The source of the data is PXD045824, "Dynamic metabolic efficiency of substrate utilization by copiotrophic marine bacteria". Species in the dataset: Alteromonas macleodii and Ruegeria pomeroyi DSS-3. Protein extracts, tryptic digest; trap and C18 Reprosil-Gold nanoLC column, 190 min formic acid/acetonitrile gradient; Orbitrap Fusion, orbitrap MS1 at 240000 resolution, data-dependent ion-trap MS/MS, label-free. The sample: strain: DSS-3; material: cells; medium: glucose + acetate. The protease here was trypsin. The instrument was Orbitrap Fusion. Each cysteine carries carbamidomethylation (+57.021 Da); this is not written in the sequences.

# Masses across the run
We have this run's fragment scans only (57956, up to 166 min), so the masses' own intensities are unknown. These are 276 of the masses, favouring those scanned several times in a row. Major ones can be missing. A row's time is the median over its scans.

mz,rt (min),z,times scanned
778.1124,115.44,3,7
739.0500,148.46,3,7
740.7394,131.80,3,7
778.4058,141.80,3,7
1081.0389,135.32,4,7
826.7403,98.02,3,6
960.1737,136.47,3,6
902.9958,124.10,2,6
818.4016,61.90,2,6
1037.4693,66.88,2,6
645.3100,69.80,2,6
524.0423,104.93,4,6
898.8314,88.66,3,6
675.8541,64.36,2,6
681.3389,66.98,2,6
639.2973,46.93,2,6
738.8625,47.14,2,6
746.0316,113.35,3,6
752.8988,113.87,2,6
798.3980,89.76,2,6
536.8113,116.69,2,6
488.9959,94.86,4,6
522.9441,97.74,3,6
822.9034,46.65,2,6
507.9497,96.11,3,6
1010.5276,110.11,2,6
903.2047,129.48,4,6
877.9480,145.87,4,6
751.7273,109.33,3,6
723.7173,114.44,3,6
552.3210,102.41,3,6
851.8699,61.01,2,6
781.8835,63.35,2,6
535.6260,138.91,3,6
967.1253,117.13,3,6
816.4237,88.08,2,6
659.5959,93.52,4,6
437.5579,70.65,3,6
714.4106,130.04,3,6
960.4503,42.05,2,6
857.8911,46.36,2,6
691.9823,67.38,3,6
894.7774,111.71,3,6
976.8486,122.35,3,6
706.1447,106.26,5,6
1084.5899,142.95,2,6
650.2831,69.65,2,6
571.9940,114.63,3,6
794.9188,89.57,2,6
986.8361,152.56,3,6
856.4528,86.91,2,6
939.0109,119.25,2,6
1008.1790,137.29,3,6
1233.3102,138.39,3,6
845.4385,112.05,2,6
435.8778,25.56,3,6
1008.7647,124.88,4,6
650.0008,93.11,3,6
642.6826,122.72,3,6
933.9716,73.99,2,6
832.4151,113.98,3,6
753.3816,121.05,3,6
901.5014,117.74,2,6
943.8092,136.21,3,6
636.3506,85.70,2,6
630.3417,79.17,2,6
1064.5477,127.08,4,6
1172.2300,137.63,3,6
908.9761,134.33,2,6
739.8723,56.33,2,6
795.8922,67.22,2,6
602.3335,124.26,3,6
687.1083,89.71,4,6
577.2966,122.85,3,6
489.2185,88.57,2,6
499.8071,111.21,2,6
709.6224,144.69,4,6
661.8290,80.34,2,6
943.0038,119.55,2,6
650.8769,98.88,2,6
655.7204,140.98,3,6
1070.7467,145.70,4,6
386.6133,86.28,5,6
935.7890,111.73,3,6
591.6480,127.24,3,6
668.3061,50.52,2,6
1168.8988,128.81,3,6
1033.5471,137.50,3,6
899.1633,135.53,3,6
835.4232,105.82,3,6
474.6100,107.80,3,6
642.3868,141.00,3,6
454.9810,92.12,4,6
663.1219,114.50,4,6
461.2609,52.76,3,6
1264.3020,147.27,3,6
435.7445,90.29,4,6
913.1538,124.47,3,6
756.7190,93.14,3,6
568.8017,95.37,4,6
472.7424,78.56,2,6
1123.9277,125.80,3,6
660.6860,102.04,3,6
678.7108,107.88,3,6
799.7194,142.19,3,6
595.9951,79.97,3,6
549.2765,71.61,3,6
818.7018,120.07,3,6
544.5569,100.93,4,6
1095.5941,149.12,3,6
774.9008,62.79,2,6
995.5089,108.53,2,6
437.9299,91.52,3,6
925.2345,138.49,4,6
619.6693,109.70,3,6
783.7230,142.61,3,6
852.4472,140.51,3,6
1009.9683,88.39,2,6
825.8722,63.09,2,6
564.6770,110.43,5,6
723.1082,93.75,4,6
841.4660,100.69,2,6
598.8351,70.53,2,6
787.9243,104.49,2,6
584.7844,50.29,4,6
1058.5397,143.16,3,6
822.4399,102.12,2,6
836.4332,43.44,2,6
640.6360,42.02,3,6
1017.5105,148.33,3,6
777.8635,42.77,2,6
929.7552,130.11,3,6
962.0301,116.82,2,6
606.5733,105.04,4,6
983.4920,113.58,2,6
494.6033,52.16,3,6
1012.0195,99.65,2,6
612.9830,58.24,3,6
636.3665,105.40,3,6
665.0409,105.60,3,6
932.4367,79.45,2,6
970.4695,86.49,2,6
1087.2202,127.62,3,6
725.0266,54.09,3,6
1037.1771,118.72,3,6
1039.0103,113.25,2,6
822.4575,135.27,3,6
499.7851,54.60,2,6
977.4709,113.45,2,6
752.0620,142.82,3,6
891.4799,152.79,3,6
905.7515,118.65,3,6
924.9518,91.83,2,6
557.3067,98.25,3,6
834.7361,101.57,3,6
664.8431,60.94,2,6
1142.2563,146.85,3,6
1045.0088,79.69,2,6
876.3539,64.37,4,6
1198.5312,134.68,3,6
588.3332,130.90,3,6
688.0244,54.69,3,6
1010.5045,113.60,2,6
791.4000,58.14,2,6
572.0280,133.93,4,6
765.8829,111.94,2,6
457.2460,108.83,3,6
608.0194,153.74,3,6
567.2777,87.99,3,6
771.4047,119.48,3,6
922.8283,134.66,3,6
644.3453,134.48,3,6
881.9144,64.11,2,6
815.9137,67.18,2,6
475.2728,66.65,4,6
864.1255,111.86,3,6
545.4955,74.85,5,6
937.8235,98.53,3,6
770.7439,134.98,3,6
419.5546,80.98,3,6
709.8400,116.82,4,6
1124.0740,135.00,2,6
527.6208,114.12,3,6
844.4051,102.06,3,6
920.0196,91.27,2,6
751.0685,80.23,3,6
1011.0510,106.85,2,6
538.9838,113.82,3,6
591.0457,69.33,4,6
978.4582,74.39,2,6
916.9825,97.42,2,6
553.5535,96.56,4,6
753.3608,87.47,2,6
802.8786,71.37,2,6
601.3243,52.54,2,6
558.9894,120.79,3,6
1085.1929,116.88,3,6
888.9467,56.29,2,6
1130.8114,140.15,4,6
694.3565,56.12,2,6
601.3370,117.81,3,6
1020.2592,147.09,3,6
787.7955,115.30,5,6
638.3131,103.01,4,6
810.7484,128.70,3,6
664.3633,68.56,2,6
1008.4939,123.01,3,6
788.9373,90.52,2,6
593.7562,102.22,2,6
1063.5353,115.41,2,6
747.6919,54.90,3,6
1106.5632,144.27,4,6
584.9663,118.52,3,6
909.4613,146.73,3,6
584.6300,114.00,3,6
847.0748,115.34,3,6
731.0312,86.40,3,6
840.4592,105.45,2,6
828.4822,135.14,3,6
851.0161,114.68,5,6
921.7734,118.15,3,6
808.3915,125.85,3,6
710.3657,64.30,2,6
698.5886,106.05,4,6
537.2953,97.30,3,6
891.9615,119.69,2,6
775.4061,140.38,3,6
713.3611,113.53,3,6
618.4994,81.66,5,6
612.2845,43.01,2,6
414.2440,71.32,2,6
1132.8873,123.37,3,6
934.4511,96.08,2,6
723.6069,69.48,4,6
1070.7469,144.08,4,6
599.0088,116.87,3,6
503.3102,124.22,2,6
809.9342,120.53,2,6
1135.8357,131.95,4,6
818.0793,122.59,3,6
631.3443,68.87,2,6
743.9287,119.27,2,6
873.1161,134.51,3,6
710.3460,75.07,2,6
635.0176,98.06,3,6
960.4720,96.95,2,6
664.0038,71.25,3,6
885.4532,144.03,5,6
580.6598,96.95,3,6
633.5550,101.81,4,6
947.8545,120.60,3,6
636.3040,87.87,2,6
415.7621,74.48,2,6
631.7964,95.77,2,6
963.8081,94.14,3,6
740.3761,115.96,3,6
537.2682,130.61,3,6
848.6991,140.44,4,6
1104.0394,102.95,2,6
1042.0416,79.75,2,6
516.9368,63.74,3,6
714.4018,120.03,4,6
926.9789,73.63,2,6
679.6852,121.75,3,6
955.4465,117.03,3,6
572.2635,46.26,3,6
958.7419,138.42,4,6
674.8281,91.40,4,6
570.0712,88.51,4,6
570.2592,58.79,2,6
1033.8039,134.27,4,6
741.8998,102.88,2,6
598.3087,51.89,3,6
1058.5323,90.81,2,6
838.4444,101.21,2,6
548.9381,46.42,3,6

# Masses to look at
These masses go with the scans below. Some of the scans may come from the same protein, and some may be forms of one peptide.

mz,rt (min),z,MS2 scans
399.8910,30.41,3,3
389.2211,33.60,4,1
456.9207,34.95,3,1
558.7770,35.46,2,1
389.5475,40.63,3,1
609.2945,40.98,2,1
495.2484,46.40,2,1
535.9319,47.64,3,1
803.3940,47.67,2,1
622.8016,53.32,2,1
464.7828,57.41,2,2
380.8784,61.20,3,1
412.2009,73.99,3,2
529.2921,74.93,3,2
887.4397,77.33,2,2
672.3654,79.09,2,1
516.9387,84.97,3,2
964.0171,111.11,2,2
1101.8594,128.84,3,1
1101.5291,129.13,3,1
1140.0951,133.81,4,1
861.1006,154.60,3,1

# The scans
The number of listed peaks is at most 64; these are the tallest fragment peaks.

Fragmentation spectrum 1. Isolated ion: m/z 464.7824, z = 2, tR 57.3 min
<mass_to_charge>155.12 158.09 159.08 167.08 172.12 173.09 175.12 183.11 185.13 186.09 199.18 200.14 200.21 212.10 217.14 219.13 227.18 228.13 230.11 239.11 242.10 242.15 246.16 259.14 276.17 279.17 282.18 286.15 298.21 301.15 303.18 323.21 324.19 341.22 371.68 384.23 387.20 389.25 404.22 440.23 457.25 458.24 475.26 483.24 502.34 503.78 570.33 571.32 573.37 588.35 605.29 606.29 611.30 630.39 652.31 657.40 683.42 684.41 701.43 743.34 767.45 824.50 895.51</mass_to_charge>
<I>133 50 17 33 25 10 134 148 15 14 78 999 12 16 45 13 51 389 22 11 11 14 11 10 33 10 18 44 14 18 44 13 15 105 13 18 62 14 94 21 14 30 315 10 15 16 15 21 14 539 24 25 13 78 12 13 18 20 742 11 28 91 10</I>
Leading candidate: NIILATGAR, probability 0.99
Ions assigned:
y1-NH3: 158.09
internal TG: 159.08
internal AT: 173.09
y1: 175.12
internal LA: 185.13
internal II-CO: 199.18
a2: 200.14
internal ATG-H2O: 212.10
internal II: 227.18
b2: 228.13
internal ATG: 230.11
y2: 246.16
y3-NH3: 286.15
internal ILA: 298.21
internal ATGA: 301.15
y3: 303.18
b3-H2O: 323.21
b3-NH3: 324.19
b3: 341.22
y4-NH3: 387.20
y4: 404.22
y5-H2O: 457.25
y5-NH3: 458.24
y5: 475.26
y6-H2O: 570.33
y6-NH3: 571.32
y6: 588.35
y7-NH3: 684.41
y7: 701.43

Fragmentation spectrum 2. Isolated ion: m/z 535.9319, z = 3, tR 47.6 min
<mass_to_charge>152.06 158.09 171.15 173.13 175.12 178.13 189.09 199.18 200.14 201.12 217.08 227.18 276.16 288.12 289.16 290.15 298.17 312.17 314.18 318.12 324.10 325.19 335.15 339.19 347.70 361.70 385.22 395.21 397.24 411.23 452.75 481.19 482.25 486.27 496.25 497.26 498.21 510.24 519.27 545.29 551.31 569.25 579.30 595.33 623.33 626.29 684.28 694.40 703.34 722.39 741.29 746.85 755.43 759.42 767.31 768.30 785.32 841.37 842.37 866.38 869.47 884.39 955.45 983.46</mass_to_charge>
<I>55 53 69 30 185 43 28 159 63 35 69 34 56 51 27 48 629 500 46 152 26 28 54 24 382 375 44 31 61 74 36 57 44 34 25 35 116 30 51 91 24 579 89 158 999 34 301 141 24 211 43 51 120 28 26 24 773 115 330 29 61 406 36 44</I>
Leading candidate: IDRTHVVTDAYCR, probability 0.99
Ions assigned:
y1-NH3: 158.09
y1: 175.12
internal TD-CO: 189.09
a2: 201.12
internal TD: 217.08
internal TDA: 288.12
b5^2+: 312.17
y2-NH3: 318.12
internal YC: 324.10
y2: 335.15
b6^2+: 361.70
b3: 385.22
internal RTH: 395.21
b7^2+: 411.23
b8-H2O^2+: 452.75
y3-NH3: 481.19
b4: 486.27
y3: 498.21
internal DRTH: 510.24
b9^2+: 519.27
y4: 569.25
a5: 595.33
b5: 623.33
y5: 684.28
a6: 694.40
b6: 722.39
y12^2+: 746.85
y6-H2O: 767.31
y6-NH3: 768.30
y6: 785.32
y7-H2O: 866.38
y7: 884.39
y8: 983.46

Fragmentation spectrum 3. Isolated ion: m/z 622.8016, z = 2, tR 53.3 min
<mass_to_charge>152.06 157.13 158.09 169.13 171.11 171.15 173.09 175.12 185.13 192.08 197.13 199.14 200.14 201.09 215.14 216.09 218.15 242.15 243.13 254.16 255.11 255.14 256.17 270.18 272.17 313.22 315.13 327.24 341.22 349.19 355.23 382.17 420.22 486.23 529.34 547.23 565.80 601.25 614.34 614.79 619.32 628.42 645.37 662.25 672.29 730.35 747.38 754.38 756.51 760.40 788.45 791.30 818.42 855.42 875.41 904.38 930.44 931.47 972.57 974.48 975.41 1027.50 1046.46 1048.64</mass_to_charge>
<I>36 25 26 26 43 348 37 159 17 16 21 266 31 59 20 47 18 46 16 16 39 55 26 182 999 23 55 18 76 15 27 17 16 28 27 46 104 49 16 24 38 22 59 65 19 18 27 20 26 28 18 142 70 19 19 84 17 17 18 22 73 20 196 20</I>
Leading candidate: VVAAIEDCDPR, probability 0.99
Ions assigned:
internal AI-CO: 157.13
y1-NH3: 158.09
internal VA: 171.11
a2: 171.15
y1: 175.12
internal AI: 185.13
b2: 199.14
internal IE-CO: 215.14
internal VAA: 242.15
internal IE: 243.13
y2-H2O: 254.16
y2-NH3: 255.14
internal AAI: 256.17
b3: 270.18
y2: 272.17
a4: 313.22
b4: 341.22
internal VAAI: 355.23
y4: 547.23
y5: 662.25
y6: 791.30
y7: 904.38
y8: 975.41
y9: 1046.46
Probable second peptide in the scan: AENLAQAQAMAK (2+, m/z 623.32): b2 201.09, y2 218.15, b3 315.13, y3 349.19, y4 420.22, y6 619.32, y7 747.38, y8 818.42

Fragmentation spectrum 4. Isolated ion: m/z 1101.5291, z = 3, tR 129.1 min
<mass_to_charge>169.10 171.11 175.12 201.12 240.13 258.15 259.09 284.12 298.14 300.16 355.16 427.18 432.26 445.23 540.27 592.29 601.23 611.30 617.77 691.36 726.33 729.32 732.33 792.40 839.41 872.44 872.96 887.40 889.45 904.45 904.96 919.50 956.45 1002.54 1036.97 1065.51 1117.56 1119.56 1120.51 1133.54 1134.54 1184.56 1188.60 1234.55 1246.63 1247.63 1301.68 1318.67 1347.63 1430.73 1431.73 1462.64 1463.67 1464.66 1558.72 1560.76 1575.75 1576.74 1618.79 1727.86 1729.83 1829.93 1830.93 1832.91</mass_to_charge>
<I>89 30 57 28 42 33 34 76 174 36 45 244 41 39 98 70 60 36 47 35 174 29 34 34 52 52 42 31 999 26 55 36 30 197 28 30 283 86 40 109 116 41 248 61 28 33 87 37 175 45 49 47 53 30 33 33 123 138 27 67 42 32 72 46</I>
Leading candidate: IDPGEAMDKNLYDLPAEELADIPTVCGSLR, probability 0.90
Ions assigned:
internal PA: 169.10
y1: 175.12
a2: 201.12
internal GSL-H2O: 240.13
internal GSL: 258.15
internal EE: 259.09
internal PGE: 284.12
internal PAE: 298.14
internal LAD: 300.16
internal PGEA: 355.16
internal PAEE: 427.18
y4: 432.26
y8^2+: 445.23
internal PAEEL: 540.27
y5: 592.29
internal PGEAMD: 601.23
internal PAEELA: 611.30
y6: 691.36
y7: 792.40
y8-NH3: 872.44
y8: 889.45
y9: 1002.54
y10: 1117.56
b11: 1184.56
y11: 1188.60
y12: 1301.68
b12: 1347.63
y13: 1430.73
y13 isotope: 1431.73
b13: 1462.64
b14-NH3: 1558.72
b14: 1575.75
b14 isotope: 1576.74
y16: 1727.86

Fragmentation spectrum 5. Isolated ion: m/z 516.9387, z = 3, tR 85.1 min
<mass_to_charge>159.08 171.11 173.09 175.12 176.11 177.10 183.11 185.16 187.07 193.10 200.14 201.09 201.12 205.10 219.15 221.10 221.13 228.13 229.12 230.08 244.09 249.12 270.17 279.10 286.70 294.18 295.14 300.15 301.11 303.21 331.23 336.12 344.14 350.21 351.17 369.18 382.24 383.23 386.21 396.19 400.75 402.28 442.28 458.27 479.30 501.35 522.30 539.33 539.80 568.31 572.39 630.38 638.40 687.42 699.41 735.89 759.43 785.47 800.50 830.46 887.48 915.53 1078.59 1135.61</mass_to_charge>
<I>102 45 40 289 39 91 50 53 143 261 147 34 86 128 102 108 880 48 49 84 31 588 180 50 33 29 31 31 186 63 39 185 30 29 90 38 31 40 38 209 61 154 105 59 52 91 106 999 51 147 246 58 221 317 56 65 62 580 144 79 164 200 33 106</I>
Leading candidate: ADNIGYDLDAVVKR, probability 0.99
Ions assigned:
a2: 159.08
y1: 175.12
b2: 187.07
y5^2+: 286.70
internal LDA: 300.15
b3: 301.11
y2: 303.21
internal GYD: 336.12
internal DLD: 344.14
b4-H2O: 396.19
y7^2+: 400.75
y3: 402.28
y8^2+: 458.27
y4: 501.35
y9^2+: 539.80
y10^2+: 568.31
y5: 572.39
y6: 687.42
y7: 800.50
y8: 915.53
y9: 1078.59
y10: 1135.61
Probable second peptide in the scan: FGAEDLAALK (2+, m/z 517.78): b2 205.10, y3 331.23, y6 630.38, y7 759.43, y8 830.46, y9 887.48

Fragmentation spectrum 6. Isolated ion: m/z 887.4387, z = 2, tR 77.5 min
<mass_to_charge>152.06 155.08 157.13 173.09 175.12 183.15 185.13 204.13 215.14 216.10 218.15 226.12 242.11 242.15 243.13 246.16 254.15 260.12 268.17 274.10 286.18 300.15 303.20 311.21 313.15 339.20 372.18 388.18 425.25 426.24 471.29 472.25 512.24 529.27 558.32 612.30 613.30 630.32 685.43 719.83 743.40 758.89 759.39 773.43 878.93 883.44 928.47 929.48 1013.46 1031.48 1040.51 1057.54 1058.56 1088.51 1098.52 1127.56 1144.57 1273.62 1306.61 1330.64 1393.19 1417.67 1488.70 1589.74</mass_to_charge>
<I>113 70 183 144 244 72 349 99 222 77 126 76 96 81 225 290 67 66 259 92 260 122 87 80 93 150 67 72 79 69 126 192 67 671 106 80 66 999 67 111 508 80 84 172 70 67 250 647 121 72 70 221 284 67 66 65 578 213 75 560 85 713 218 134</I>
Leading candidate: IATASGESQWITGPEAR, probability 0.99
Ions assigned:
internal GP: 155.08
a2: 157.13
internal AT: 173.09
y1: 175.12
b2: 185.13
internal IT: 215.14
internal SQ: 216.10
internal TAS-H2O: 242.11
y2: 246.16
internal TAS: 260.12
b3-H2O: 268.17
internal SGE: 274.10
b3: 286.18
b4-H2O: 339.20
b5-H2O: 426.24
y4: 472.25
y5-NH3: 512.24
y5: 529.27
b7-H2O: 612.30
y6-NH3: 613.30
y7: 743.40
precursor-NH3^2+: 878.93
y8: 929.48
b10-H2O: 1013.46
b10: 1031.48
y9-NH3: 1040.51
y9: 1057.54
b11: 1144.57
y11: 1273.62
y12: 1330.64
y13: 1417.67
y14: 1488.70
y15: 1589.74
Probable second peptide in the scan: LEENFGDEIEGSSGQHPGTDSPGVAK (3+, m/z 886.40): y2 218.15, b2 243.13, b3 372.18, y5 471.29, y6 558.32, y10 928.47

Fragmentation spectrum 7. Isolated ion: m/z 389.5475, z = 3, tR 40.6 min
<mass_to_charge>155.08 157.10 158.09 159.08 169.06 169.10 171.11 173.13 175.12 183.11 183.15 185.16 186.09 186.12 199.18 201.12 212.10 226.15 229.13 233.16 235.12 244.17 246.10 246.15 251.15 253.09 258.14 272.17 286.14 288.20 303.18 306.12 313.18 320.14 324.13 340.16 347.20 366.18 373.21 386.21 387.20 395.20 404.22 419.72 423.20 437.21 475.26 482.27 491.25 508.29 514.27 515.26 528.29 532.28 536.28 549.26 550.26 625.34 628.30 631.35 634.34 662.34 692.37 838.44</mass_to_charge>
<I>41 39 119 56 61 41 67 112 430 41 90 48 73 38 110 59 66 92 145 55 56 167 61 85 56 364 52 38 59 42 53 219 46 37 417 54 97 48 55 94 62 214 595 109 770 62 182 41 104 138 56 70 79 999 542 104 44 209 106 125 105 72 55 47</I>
Leading candidate: HDAVLVGAGTAR, probability 0.99
Ions assigned:
internal VG: 157.10
y1-NH3: 158.09
internal GT: 159.08
internal AV: 171.11
y1: 175.12
internal GAG: 186.09
b4^2+: 212.10
y2-NH3: 229.13
y2: 246.15
b2: 253.09
b3-H2O: 306.12
b3: 324.13
y3: 347.20
y4-H2O: 386.21
y4-NH3: 387.20
a4: 395.20
y4: 404.22
b4: 423.20
y5: 475.26
a5: 508.29
y6-H2O: 514.27
y6-NH3: 515.26
y6: 532.28
b5: 536.28
y7: 631.35
b7: 692.37

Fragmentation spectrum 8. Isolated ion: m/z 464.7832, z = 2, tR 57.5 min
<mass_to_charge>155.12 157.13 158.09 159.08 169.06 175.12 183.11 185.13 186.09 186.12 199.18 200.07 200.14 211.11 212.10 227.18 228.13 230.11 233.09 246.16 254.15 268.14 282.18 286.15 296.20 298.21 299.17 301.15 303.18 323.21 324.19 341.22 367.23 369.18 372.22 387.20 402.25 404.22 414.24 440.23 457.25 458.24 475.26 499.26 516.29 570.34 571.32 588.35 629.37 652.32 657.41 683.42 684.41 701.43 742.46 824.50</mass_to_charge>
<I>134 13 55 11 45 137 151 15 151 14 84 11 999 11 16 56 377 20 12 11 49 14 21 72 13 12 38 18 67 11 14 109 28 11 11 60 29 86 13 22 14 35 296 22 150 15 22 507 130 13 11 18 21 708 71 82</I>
The same precursor as scan 1 and at about the same time. The peaks in common include that scan's b3, y1, y2, y3, y4, y5, y6 and y7.
Leading candidate: NIILATGAR, probability 0.99
Ions assigned:
internal LA-CO: 157.13
y1-NH3: 158.09
internal TG: 159.08
y1: 175.12
internal LA: 185.13
internal II-CO: 199.18
a2: 200.14
b2-NH3: 211.11
internal ATG-H2O: 212.10
internal II: 227.18
b2: 228.13
internal ATG: 230.11
y2: 246.16
y3-NH3: 286.15
internal ILA: 298.21
internal ATGA: 301.15
y3: 303.18
b3-H2O: 323.21
b3-NH3: 324.19
b3: 341.22
y4-NH3: 387.20
y4: 404.22
y5-H2O: 457.25
y5-NH3: 458.24
y5: 475.26
y6-H2O: 570.34
y6-NH3: 571.32
y6: 588.35
y7: 701.43
Probable second peptide in the scan: ANLLNVQR (2+, m/z 464.27): b2 186.09, b3 299.17, y3 402.25, y4 516.29, y5 629.37, y6 742.46

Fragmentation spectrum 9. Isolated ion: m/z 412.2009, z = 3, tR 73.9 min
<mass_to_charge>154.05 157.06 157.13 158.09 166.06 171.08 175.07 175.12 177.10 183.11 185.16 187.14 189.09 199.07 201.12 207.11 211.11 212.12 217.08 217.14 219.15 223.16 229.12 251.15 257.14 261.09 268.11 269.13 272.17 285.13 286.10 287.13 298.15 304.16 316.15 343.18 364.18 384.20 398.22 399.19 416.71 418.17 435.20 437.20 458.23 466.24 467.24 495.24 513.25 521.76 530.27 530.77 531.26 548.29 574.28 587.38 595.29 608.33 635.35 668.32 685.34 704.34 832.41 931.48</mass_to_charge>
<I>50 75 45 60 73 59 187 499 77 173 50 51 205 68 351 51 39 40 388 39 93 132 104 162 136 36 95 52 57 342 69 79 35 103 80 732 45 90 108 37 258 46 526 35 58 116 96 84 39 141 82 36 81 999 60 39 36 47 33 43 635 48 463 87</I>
Leading candidate: SSEVFHLMER, probability 0.99
Ions assigned:
b2-H2O: 157.06
y1-NH3: 158.09
b2: 175.07
y1: 175.12
internal SE-CO: 189.09
internal SE-H2O: 199.07
internal EV-CO: 201.12
internal EV-H2O: 211.11
internal SE: 217.08
internal HL-CO: 223.16
internal EV: 229.12
internal HL: 251.15
internal FH-CO: 257.14
internal ME: 261.09
internal FH: 285.13
b3-H2O: 286.10
y2-NH3: 287.13
y2: 304.16
internal SEV: 316.15
y5^2+: 343.18
internal VFH: 384.20
internal FHL: 398.22
y6^2+: 416.71
y3-NH3: 418.17
y3: 435.20
y7^2+: 466.24
internal EVFH: 513.25
y8-H2O^2+: 521.76
y4-H2O: 530.27
y8^2+: 530.77
y4-NH3: 531.26
y4: 548.29
y9^2+: 574.28
y5-NH3: 668.32
y5: 685.34
y6: 832.41
y7: 931.48

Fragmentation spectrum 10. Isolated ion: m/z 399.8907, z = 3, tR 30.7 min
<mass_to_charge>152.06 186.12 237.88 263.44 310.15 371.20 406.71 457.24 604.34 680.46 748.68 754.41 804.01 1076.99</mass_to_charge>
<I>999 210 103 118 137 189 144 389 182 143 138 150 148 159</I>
Leading candidate: GKVTAHIETGGK, probability 0.90
Ions assigned:
b2: 186.12
internal TAH: 310.15
y7^2+: 371.20
y8^2+: 406.71
y9^2+: 457.24
y6: 604.34

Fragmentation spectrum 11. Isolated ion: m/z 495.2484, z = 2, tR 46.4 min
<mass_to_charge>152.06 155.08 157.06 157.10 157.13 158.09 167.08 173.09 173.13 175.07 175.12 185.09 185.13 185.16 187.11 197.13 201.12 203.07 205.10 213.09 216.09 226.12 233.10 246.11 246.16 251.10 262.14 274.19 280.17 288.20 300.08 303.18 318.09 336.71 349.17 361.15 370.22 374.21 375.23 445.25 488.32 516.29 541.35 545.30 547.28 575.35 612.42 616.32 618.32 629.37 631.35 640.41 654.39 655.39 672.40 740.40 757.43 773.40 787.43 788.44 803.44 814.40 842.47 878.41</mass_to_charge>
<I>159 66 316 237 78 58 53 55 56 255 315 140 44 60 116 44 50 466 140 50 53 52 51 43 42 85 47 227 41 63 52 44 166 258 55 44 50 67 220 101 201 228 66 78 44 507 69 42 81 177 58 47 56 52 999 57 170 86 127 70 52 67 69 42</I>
Leading candidate: SDDPSLTVR, probability 0.99
Ions assigned:
internal PS-CO: 157.10
y1-NH3: 158.09
internal PS-H2O: 167.08
internal SL-CO: 173.13
a2: 175.07
y1: 175.12
internal PS: 185.09
internal SL: 201.12
b2: 203.07
internal DP: 213.09
y2: 274.19
b3-H2O: 300.08
b3: 318.09
y6^2+: 336.71
y3: 375.23
y4: 488.32
y5: 575.35
y6-H2O: 654.39
y6: 672.40
y7: 787.43

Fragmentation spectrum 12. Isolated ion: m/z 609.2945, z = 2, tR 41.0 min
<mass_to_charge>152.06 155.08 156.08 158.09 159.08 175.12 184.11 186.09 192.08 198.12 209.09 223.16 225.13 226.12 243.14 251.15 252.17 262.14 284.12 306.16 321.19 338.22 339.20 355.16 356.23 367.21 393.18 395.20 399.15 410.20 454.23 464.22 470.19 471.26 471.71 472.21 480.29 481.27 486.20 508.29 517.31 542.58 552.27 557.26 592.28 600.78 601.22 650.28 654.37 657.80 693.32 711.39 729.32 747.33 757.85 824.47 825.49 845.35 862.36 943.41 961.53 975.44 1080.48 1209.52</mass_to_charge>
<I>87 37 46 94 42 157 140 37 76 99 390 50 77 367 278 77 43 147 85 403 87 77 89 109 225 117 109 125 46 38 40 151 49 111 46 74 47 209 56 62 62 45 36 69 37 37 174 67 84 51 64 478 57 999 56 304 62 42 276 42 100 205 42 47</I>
Leading candidate: NKIDPGEAMDK, probability 0.99
Ions assigned:
internal PG: 155.08
b2-H2O: 225.13
b2-NH3: 226.12
b2: 243.14
y2: 262.14
internal PGE: 284.12
b3-H2O: 338.22
b3-NH3: 339.20
internal PGEA: 355.16
b3: 356.23
y3: 393.18
internal DPGE: 399.15
b4-NH3: 454.23
y4: 464.22
b4: 471.26
internal PGEAM: 486.20
y10^2+: 552.27
precursor-NH3^2+: 600.78
y6: 650.28
y7-H2O: 729.32
y7: 747.33
y8: 862.36
y9: 975.44
Probable second peptide in the scan: GTVHLGHALSAR (2+, m/z 609.84): b2 159.08, y1 175.12, b4 395.20, b5 508.29, y5 517.31, y6 654.37, y7 711.39, y8 824.47, y9 961.53

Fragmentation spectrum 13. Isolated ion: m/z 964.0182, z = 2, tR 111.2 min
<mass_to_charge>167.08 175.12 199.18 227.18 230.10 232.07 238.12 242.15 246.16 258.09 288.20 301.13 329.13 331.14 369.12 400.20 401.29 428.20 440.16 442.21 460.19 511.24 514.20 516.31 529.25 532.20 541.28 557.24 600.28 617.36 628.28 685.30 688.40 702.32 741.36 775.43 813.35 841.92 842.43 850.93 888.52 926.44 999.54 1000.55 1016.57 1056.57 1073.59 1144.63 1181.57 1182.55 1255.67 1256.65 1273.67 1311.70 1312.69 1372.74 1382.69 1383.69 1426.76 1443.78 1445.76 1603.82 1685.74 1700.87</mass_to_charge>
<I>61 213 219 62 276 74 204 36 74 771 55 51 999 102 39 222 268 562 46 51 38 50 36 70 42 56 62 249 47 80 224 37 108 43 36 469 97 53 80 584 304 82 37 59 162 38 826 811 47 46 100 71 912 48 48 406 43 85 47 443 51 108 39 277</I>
Leading candidate: LIPCAVEAGQISATDLLR, probability 0.99
Ions assigned:
y1: 175.12
a2: 199.18
b2: 227.18
internal PC-CO: 230.10
internal CA: 232.07
internal QI: 242.15
internal PC: 258.09
y2: 288.20
internal PCA: 329.13
internal CAV: 331.14
y3: 401.29
internal PCAV: 428.20
internal IPCA: 442.21
internal CAVE: 460.19
y4: 516.31
internal PCAVE: 557.24
y5: 617.36
internal PCAVEA: 628.28
y6: 688.40
y7: 775.43
y16-H2O^2+: 841.92
y16-NH3^2+: 842.43
y16^2+: 850.93
y8: 888.52
y9-NH3: 999.54
y9: 1016.57
y10-NH3: 1056.57
y10: 1073.59
y11: 1144.63
y12-H2O: 1255.67
y12-NH3: 1256.65
y12: 1273.67
y13: 1372.74
y14-NH3: 1426.76
y14: 1443.78
y15: 1603.82
y16: 1700.87

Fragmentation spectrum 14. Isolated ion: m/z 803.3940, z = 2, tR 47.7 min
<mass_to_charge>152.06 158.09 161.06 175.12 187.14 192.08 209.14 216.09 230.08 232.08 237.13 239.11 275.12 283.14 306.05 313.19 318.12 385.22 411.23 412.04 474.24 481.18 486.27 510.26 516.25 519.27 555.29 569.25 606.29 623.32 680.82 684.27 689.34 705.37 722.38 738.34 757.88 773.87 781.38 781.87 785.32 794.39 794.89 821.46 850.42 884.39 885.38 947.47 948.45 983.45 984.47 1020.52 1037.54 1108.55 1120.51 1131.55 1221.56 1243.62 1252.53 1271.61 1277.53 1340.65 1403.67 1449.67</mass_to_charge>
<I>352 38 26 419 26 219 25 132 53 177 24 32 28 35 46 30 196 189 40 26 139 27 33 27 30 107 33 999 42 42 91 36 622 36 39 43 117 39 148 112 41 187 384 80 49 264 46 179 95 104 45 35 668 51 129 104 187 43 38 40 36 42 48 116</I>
The same neutral mass as scan 2, at another charge and at about the same time. Recurring here: that scan's b7^2+, b9^2+, y1, y4, y5, y6, y7 and y8.
Leading candidate: IDRTHVVTDAYCR, probability 0.99
Ions assigned:
y1-NH3: 158.09
y1: 175.12
internal HV-CO: 209.14
internal HV: 237.13
internal TH: 239.11
y2-NH3: 318.12
b3: 385.22
b7^2+: 411.23
y3-NH3: 481.18
b4: 486.27
b9-H2O^2+: 510.26
b9^2+: 519.27
y4: 569.25
b5-NH3: 606.29
b5: 623.32
y11-NH3^2+: 680.82
y5: 684.27
y11^2+: 689.34
b6-NH3: 705.37
b6: 722.38
y12-NH3^2+: 738.34
y6: 785.32
precursor-H2O^2+: 794.39
precursor-NH3^2+: 794.89
b7: 821.46
y7: 884.39
y8: 983.45
b9-NH3: 1020.52
b9: 1037.54
b10: 1108.55
y9: 1120.51
y10: 1221.56
b11: 1271.61

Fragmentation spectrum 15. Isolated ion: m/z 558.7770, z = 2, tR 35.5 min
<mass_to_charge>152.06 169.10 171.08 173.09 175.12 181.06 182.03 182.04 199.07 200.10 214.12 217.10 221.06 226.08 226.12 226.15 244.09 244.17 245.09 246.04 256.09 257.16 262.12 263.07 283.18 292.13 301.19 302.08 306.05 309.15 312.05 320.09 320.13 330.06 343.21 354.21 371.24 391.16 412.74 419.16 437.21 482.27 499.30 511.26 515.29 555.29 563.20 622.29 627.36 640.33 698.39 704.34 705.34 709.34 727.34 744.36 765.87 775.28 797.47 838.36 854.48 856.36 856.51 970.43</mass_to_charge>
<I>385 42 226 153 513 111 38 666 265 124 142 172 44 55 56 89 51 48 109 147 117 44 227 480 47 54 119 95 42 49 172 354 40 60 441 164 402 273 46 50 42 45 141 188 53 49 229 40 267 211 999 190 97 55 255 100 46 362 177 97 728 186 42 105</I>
Leading candidate: DM(ox)GVAQQPVR, probability 0.99
Ions assigned:
y1: 175.12
b2-CH4SO: 199.07
b3-CH4SO: 256.09
y2-NH3: 257.16
b2: 263.07
b3-H2O: 302.08
b3: 320.09
y3-NH3: 354.21
y3: 371.24
a4: 391.16
b4: 419.16
y4-NH3: 482.27
y4: 499.30
y5: 627.36
y6: 698.39
y7: 797.47
y8: 854.48

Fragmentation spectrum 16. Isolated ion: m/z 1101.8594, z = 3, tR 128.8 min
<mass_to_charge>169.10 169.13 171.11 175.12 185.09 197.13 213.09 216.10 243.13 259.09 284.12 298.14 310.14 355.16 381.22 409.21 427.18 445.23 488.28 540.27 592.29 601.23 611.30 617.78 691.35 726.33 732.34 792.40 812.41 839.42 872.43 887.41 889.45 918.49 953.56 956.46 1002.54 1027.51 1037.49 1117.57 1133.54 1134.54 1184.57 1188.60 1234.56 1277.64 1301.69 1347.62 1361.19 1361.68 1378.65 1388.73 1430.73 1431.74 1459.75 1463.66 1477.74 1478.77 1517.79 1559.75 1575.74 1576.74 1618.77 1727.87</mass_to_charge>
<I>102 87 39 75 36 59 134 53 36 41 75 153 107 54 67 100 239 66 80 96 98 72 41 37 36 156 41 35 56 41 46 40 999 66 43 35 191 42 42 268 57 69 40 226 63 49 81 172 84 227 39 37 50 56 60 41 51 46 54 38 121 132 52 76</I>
Leading candidate: IDPGEAMDKNLYDLPAEELADIPTVCGSLR as its M+1 isotope, probability 0.55; alternatively IDPGEAMDKN(deam)LYDLPAEELADIPTVCGSLR, probability 0.10
The extra dalton could be deamidation or an isotope peak.
Ions assigned for the first candidate:
internal PA: 169.10
y1: 175.12
internal DP-CO: 185.09
internal DP: 213.09
internal EL: 243.13
internal EE: 259.09
internal PGE: 284.12
internal PAE: 298.14
internal PGEA: 355.16
internal PAEE: 427.18
y8^2+: 445.23
internal PAEEL: 540.27
y5: 592.29
internal PGEAMD: 601.23
internal PAEELA: 611.30
y6: 691.35
y7: 792.40
y8-NH3: 872.43
y8: 889.45
y9: 1002.54
y10: 1117.57
b11: 1184.57
y11: 1188.60
y12: 1301.69
b12: 1347.62
y13: 1430.73
y13 isotope: 1431.74
b14: 1575.74
b14 isotope: 1576.74
y16: 1727.87

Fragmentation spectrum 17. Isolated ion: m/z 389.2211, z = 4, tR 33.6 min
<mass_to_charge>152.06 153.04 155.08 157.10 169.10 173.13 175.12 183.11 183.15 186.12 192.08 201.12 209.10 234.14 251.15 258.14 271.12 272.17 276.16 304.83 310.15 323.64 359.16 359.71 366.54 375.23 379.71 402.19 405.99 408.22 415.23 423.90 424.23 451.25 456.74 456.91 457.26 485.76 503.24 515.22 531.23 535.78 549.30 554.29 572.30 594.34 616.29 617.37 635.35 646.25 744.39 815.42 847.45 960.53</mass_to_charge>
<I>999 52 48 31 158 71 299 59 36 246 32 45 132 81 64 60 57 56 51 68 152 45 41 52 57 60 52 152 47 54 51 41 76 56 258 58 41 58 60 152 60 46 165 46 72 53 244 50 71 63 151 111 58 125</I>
Relative to scan 10, this peptide measures about 356.21 Da heavier. Shared peaks include that scan's b2. Shifted by that mass, divided by the ion's charge: scan 10's y6 to 960.53 (y9 here), y7^2+ to 549.30 (y10^2+ here), y9^2+ to 635.35 (y12^2+ here).
Leading candidate: GKVTAHIETGGKVEK, probability 0.99
Ions assigned:
b2-NH3: 169.10
b2: 186.12
y2-H2O: 258.14
y2: 276.16
internal TAH: 310.15
y7^2+: 359.71
y10^3+: 366.54
y3: 375.23
y8-H2O^2+: 415.23
y12^3+: 423.90
y8^2+: 424.23
y10^2+: 549.30
b6: 594.34
y6: 617.37
y12^2+: 635.35
y8: 847.45
y9: 960.53

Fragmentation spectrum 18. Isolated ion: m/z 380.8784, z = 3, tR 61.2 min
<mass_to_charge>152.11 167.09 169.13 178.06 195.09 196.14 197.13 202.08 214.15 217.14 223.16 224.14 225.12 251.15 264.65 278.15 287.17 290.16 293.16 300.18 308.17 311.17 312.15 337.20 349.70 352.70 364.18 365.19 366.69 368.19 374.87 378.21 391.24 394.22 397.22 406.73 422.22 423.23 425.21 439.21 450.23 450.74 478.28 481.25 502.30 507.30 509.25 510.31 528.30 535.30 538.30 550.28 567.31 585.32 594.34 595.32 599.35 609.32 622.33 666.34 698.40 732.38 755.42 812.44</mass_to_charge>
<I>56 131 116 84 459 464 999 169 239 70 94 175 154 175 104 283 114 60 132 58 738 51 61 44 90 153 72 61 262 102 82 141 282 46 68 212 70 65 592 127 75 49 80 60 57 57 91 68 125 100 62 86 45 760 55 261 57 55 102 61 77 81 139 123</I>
Leading candidate: QLSGGIGHLMK, probability 0.99
Ions assigned:
internal GH-CO: 167.09
internal GH: 195.09
internal SGG: 202.08
a2: 214.15
internal HL-CO: 223.16
b2-H2O: 224.14
b2-NH3: 225.12
internal HL: 251.15
y4^2+: 264.65
y2: 278.15
y5^2+: 293.16
internal IGH: 308.17
b3-H2O: 311.17
b3-NH3: 312.15
y6^2+: 349.70
internal GIGH: 365.19
b8-H2O^2+: 366.69
b4-H2O: 368.19
precursor-H2O^3+: 374.87
y7^2+: 378.21
y3: 391.24
y8^2+: 406.73
b9-H2O^2+: 423.23
b5-H2O: 425.21
internal GHLM: 439.21
y4: 528.30
b6-H2O: 538.30
y5: 585.32
b7-H2O: 595.32
y6: 698.40
b8-H2O: 732.38
y7: 755.42
y8: 812.44

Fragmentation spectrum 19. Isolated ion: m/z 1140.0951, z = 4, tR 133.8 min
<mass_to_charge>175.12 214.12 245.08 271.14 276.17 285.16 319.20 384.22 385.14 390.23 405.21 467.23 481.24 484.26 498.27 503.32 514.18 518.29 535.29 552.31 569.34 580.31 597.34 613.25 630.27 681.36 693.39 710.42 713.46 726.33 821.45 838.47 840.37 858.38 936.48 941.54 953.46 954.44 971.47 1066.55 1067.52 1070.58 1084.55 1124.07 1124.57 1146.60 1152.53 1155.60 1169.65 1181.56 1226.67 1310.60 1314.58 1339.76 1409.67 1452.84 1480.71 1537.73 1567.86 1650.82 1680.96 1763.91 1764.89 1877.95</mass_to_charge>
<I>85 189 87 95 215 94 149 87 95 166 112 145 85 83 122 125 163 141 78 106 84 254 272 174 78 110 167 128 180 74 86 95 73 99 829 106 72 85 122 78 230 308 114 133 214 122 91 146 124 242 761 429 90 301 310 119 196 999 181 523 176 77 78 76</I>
Leading candidate: no peptide assigned

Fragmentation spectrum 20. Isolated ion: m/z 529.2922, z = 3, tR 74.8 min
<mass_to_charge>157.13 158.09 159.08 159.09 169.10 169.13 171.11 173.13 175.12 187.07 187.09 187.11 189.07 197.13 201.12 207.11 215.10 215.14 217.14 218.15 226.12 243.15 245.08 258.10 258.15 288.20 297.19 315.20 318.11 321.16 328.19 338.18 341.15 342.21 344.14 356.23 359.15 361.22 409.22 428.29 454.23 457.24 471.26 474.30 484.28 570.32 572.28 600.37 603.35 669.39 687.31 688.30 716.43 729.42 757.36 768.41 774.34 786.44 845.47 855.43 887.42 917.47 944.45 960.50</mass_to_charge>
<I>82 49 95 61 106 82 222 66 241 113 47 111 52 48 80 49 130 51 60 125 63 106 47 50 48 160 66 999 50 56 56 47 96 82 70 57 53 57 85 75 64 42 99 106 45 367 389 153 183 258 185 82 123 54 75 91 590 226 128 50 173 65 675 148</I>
Leading candidate: NKIDVVMGEATIPAK, probability 0.99
Ions assigned:
y2-NH3: 201.12
y2: 218.15
b2-NH3: 226.12
b2: 243.15
y3-H2O: 297.19
y3: 315.20
internal MGE: 318.11
internal IDV: 328.19
b3: 356.23
internal GEAT: 359.15
y4: 428.29
b4-NH3: 454.23
b4: 471.26
b5: 570.32
y6: 600.37
b6: 669.39
y7: 729.42
y8: 786.44
y9: 917.47

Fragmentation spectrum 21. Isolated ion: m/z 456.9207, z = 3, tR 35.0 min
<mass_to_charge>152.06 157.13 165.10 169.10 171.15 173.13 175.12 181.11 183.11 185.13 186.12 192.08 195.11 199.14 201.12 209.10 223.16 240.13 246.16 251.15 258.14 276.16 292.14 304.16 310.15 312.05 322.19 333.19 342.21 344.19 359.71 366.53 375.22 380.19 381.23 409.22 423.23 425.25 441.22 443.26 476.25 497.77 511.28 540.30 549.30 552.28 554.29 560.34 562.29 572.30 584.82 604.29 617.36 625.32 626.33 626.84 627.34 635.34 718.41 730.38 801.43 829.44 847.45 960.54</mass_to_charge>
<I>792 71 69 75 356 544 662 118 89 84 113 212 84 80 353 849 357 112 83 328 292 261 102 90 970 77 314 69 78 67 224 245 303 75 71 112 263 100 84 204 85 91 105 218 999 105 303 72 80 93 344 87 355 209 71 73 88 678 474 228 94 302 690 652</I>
Relative to scan 17, this peptide measures about 185.12 Da lighter. The peaks in common include scan 17's y3, y6, y7^2+, y8, y9, y10^2+, y10^3+ and y12^2+. Moved by the same mass: scan 17's b6 to 409.22 (b4 here).
Leading candidate: VTAHIETGGKVEK, probability 0.99
Ions assigned:
a2: 173.13
internal AH-CO: 181.11
b2-H2O: 183.11
internal GK: 186.12
b2: 201.12
internal AH: 209.10
internal HI-CO: 223.16
internal HI: 251.15
y2-H2O: 258.14
y2: 276.16
internal TAH-H2O: 292.14
internal TAH: 310.15
internal AHI: 322.19
internal GGKV: 342.21
internal TGGK: 344.19
y7^2+: 359.71
y10^3+: 366.53
y3: 375.22
internal HIE: 380.19
a4: 381.23
b4: 409.22
internal TAHI: 423.23
b10^2+: 497.77
y10-H2O^2+: 540.30
y10^2+: 549.30
y5: 560.34
y11^2+: 584.82
y6: 617.36
y12-NH3^2+: 626.84
y12-NH3^2+ isotope: 627.34
y12^2+: 635.34
y7: 718.41
y8-H2O: 829.44
y8: 847.45
y9: 960.54

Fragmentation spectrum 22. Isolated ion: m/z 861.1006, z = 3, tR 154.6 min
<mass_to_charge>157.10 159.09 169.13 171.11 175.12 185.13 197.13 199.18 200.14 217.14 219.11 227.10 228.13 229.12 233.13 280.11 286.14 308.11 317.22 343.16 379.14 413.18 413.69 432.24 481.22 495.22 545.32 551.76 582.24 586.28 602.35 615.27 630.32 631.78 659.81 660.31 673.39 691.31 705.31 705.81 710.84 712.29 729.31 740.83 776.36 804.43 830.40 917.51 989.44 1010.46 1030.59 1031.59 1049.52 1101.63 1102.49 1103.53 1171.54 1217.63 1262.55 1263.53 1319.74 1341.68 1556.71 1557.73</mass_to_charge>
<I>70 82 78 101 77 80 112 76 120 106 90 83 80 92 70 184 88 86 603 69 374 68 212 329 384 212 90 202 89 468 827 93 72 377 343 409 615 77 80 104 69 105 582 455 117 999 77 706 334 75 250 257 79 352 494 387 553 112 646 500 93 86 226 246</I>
Leading candidate: FPDPSANPYLCFAALLMAGLDGIK, probability 0.95
Ions assigned:
internal GL: 171.11
internal AL: 185.13
a2: 217.14
internal FA: 219.11
internal LD: 229.12
internal CF-CO: 280.11
internal GLD: 286.14
internal CF: 308.11
y3: 317.22
internal GLDG: 343.16
internal CFA: 379.14
y4: 432.24
y5: 545.32
y6: 602.35
b6: 615.27
y7: 673.39
b7-NH3: 712.29
b7: 729.31
y8: 804.43
y9: 917.51
b9: 989.44
y10: 1030.59
y10 isotope: 1031.59
y11: 1101.63
b11: 1262.55
y13: 1319.74

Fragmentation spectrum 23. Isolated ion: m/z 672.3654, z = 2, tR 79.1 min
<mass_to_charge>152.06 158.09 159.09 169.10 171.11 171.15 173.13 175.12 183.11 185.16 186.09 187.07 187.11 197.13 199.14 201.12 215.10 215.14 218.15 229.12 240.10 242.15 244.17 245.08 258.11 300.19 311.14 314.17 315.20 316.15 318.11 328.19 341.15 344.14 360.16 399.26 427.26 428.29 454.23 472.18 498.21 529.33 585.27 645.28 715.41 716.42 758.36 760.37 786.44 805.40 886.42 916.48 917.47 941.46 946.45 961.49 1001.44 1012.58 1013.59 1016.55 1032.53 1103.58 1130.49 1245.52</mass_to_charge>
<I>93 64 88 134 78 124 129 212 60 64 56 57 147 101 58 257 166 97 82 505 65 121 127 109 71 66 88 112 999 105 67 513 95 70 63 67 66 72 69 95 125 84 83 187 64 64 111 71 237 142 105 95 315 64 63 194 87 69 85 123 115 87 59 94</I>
Relative to scan 20, the neutral mass is about 242.14 Da lighter. The peaks in common include scan 20's y2, y3, y4, y8 and y9. Shifted by that mass: scan 20's b4 to 229.12 (b2 here), b5 to 328.19 (b3 here), b6 to 427.26 (b4 here).
Leading candidate: IDVVMGEATIPAK, probability 0.99
Ions assigned:
a2: 201.12
y2: 218.15
b2: 229.12
internal GEA-H2O: 240.10
internal GEA: 258.11
a3: 300.19
internal DVV: 314.17
y3: 315.20
internal MGE: 318.11
b3: 328.19
a4: 399.26
b4: 427.26
y4: 428.29
y8: 786.44
y9: 917.47
y10: 1016.55
Probable second peptide in the scan: VDEDQLFYCR (2+, m/z 672.80): y1 175.12, b2 215.10, b3 344.14, y3 498.21, y4 645.28, y5 758.36, y6 886.42, y7 1001.44, y8 1130.49, y9 1245.52

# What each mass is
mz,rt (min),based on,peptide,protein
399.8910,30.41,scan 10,GKVTAHIETGGK,Dihydrolipoyl dehydrogenase (Q5LRA7)
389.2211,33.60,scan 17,GKVTAHIETGGKVEK,Dihydrolipoyl dehydrogenase (Q5LRA7)
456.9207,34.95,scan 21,VTAHIETGGKVEK,Dihydrolipoyl dehydrogenase (Q5LRA7)
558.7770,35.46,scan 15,DM(ox)GVAQQPVR,ribD
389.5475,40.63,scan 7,HDAVLVGAGTAR,ribD
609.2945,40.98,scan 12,NKIDPGEAMDK,glnA
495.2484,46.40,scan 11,SDDPSLTVR,ribD
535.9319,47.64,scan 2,IDRTHVVTDAYCR,Dihydrolipoyl dehydrogenase (Q5LRA7)
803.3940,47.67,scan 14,IDRTHVVTDAYCR,Dihydrolipoyl dehydrogenase (Q5LRA7)
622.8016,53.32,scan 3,VVAAIEDCDPR,ribD
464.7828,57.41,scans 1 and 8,NIILATGAR,Dihydrolipoyl dehydrogenase (Q5LRA7)
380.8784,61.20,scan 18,QLSGGIGHLMK,Dihydrolipoyl dehydrogenase (Q5LRA7)
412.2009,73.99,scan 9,SSEVFHLMER,Dihydrolipoyl dehydrogenase (Q5LRA7)
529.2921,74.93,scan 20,NKIDVVMGEATIPAK,Dihydrolipoyl dehydrogenase (Q5LRA7)
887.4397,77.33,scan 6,IATASGESQWITGPEAR,ribD
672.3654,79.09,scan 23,IDVVMGEATIPAK,Dihydrolipoyl dehydrogenase (Q5LRA7)
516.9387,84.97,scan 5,ADNIGYDLDAVVKR,Dihydrolipoyl dehydrogenase (Q5LRA7)
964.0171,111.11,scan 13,LIPCAVEAGQISATDLLR,ribD
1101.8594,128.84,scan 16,IDPGEAMDKNLYDLPAEELADIPTVCGSLR as its M+1 isotope (uncertain),"glnA, if the peptide is right"
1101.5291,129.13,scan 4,IDPGEAMDKNLYDLPAEELADIPTVCGSLR,glnA
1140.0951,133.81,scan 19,unlabelled,-
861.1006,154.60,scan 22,FPDPSANPYLCFAALLMAGLDGIK,glnA

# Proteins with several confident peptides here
- Scans 1, 2, 5, 8, 9, 10, 14, 17, 18, 20, 21 and 23: 10 peptides of Dihydrolipoyl dehydrogenase (SPO2222, Q5LRA7). These scans cover residues 57-66, 74-87, 94-104, 106-120, 138-146, 245-259 and 287-299 of its 464 residues.
- Scans 3, 6, 7, 11, 13 and 15: 6 peptides of Riboflavin biosynthesis protein RibD (ribD, Q5LSL3). These scans cover residues 98-108, 163-179, 189-219 and 266-283 of its 364 residues.
- Scans 4, 12 and 22: 3 peptides of Glutamine synthetase (glnA, Q5LR37). These scans cover residues 360-415 of its 468 residues. Scan 16 may belong here too.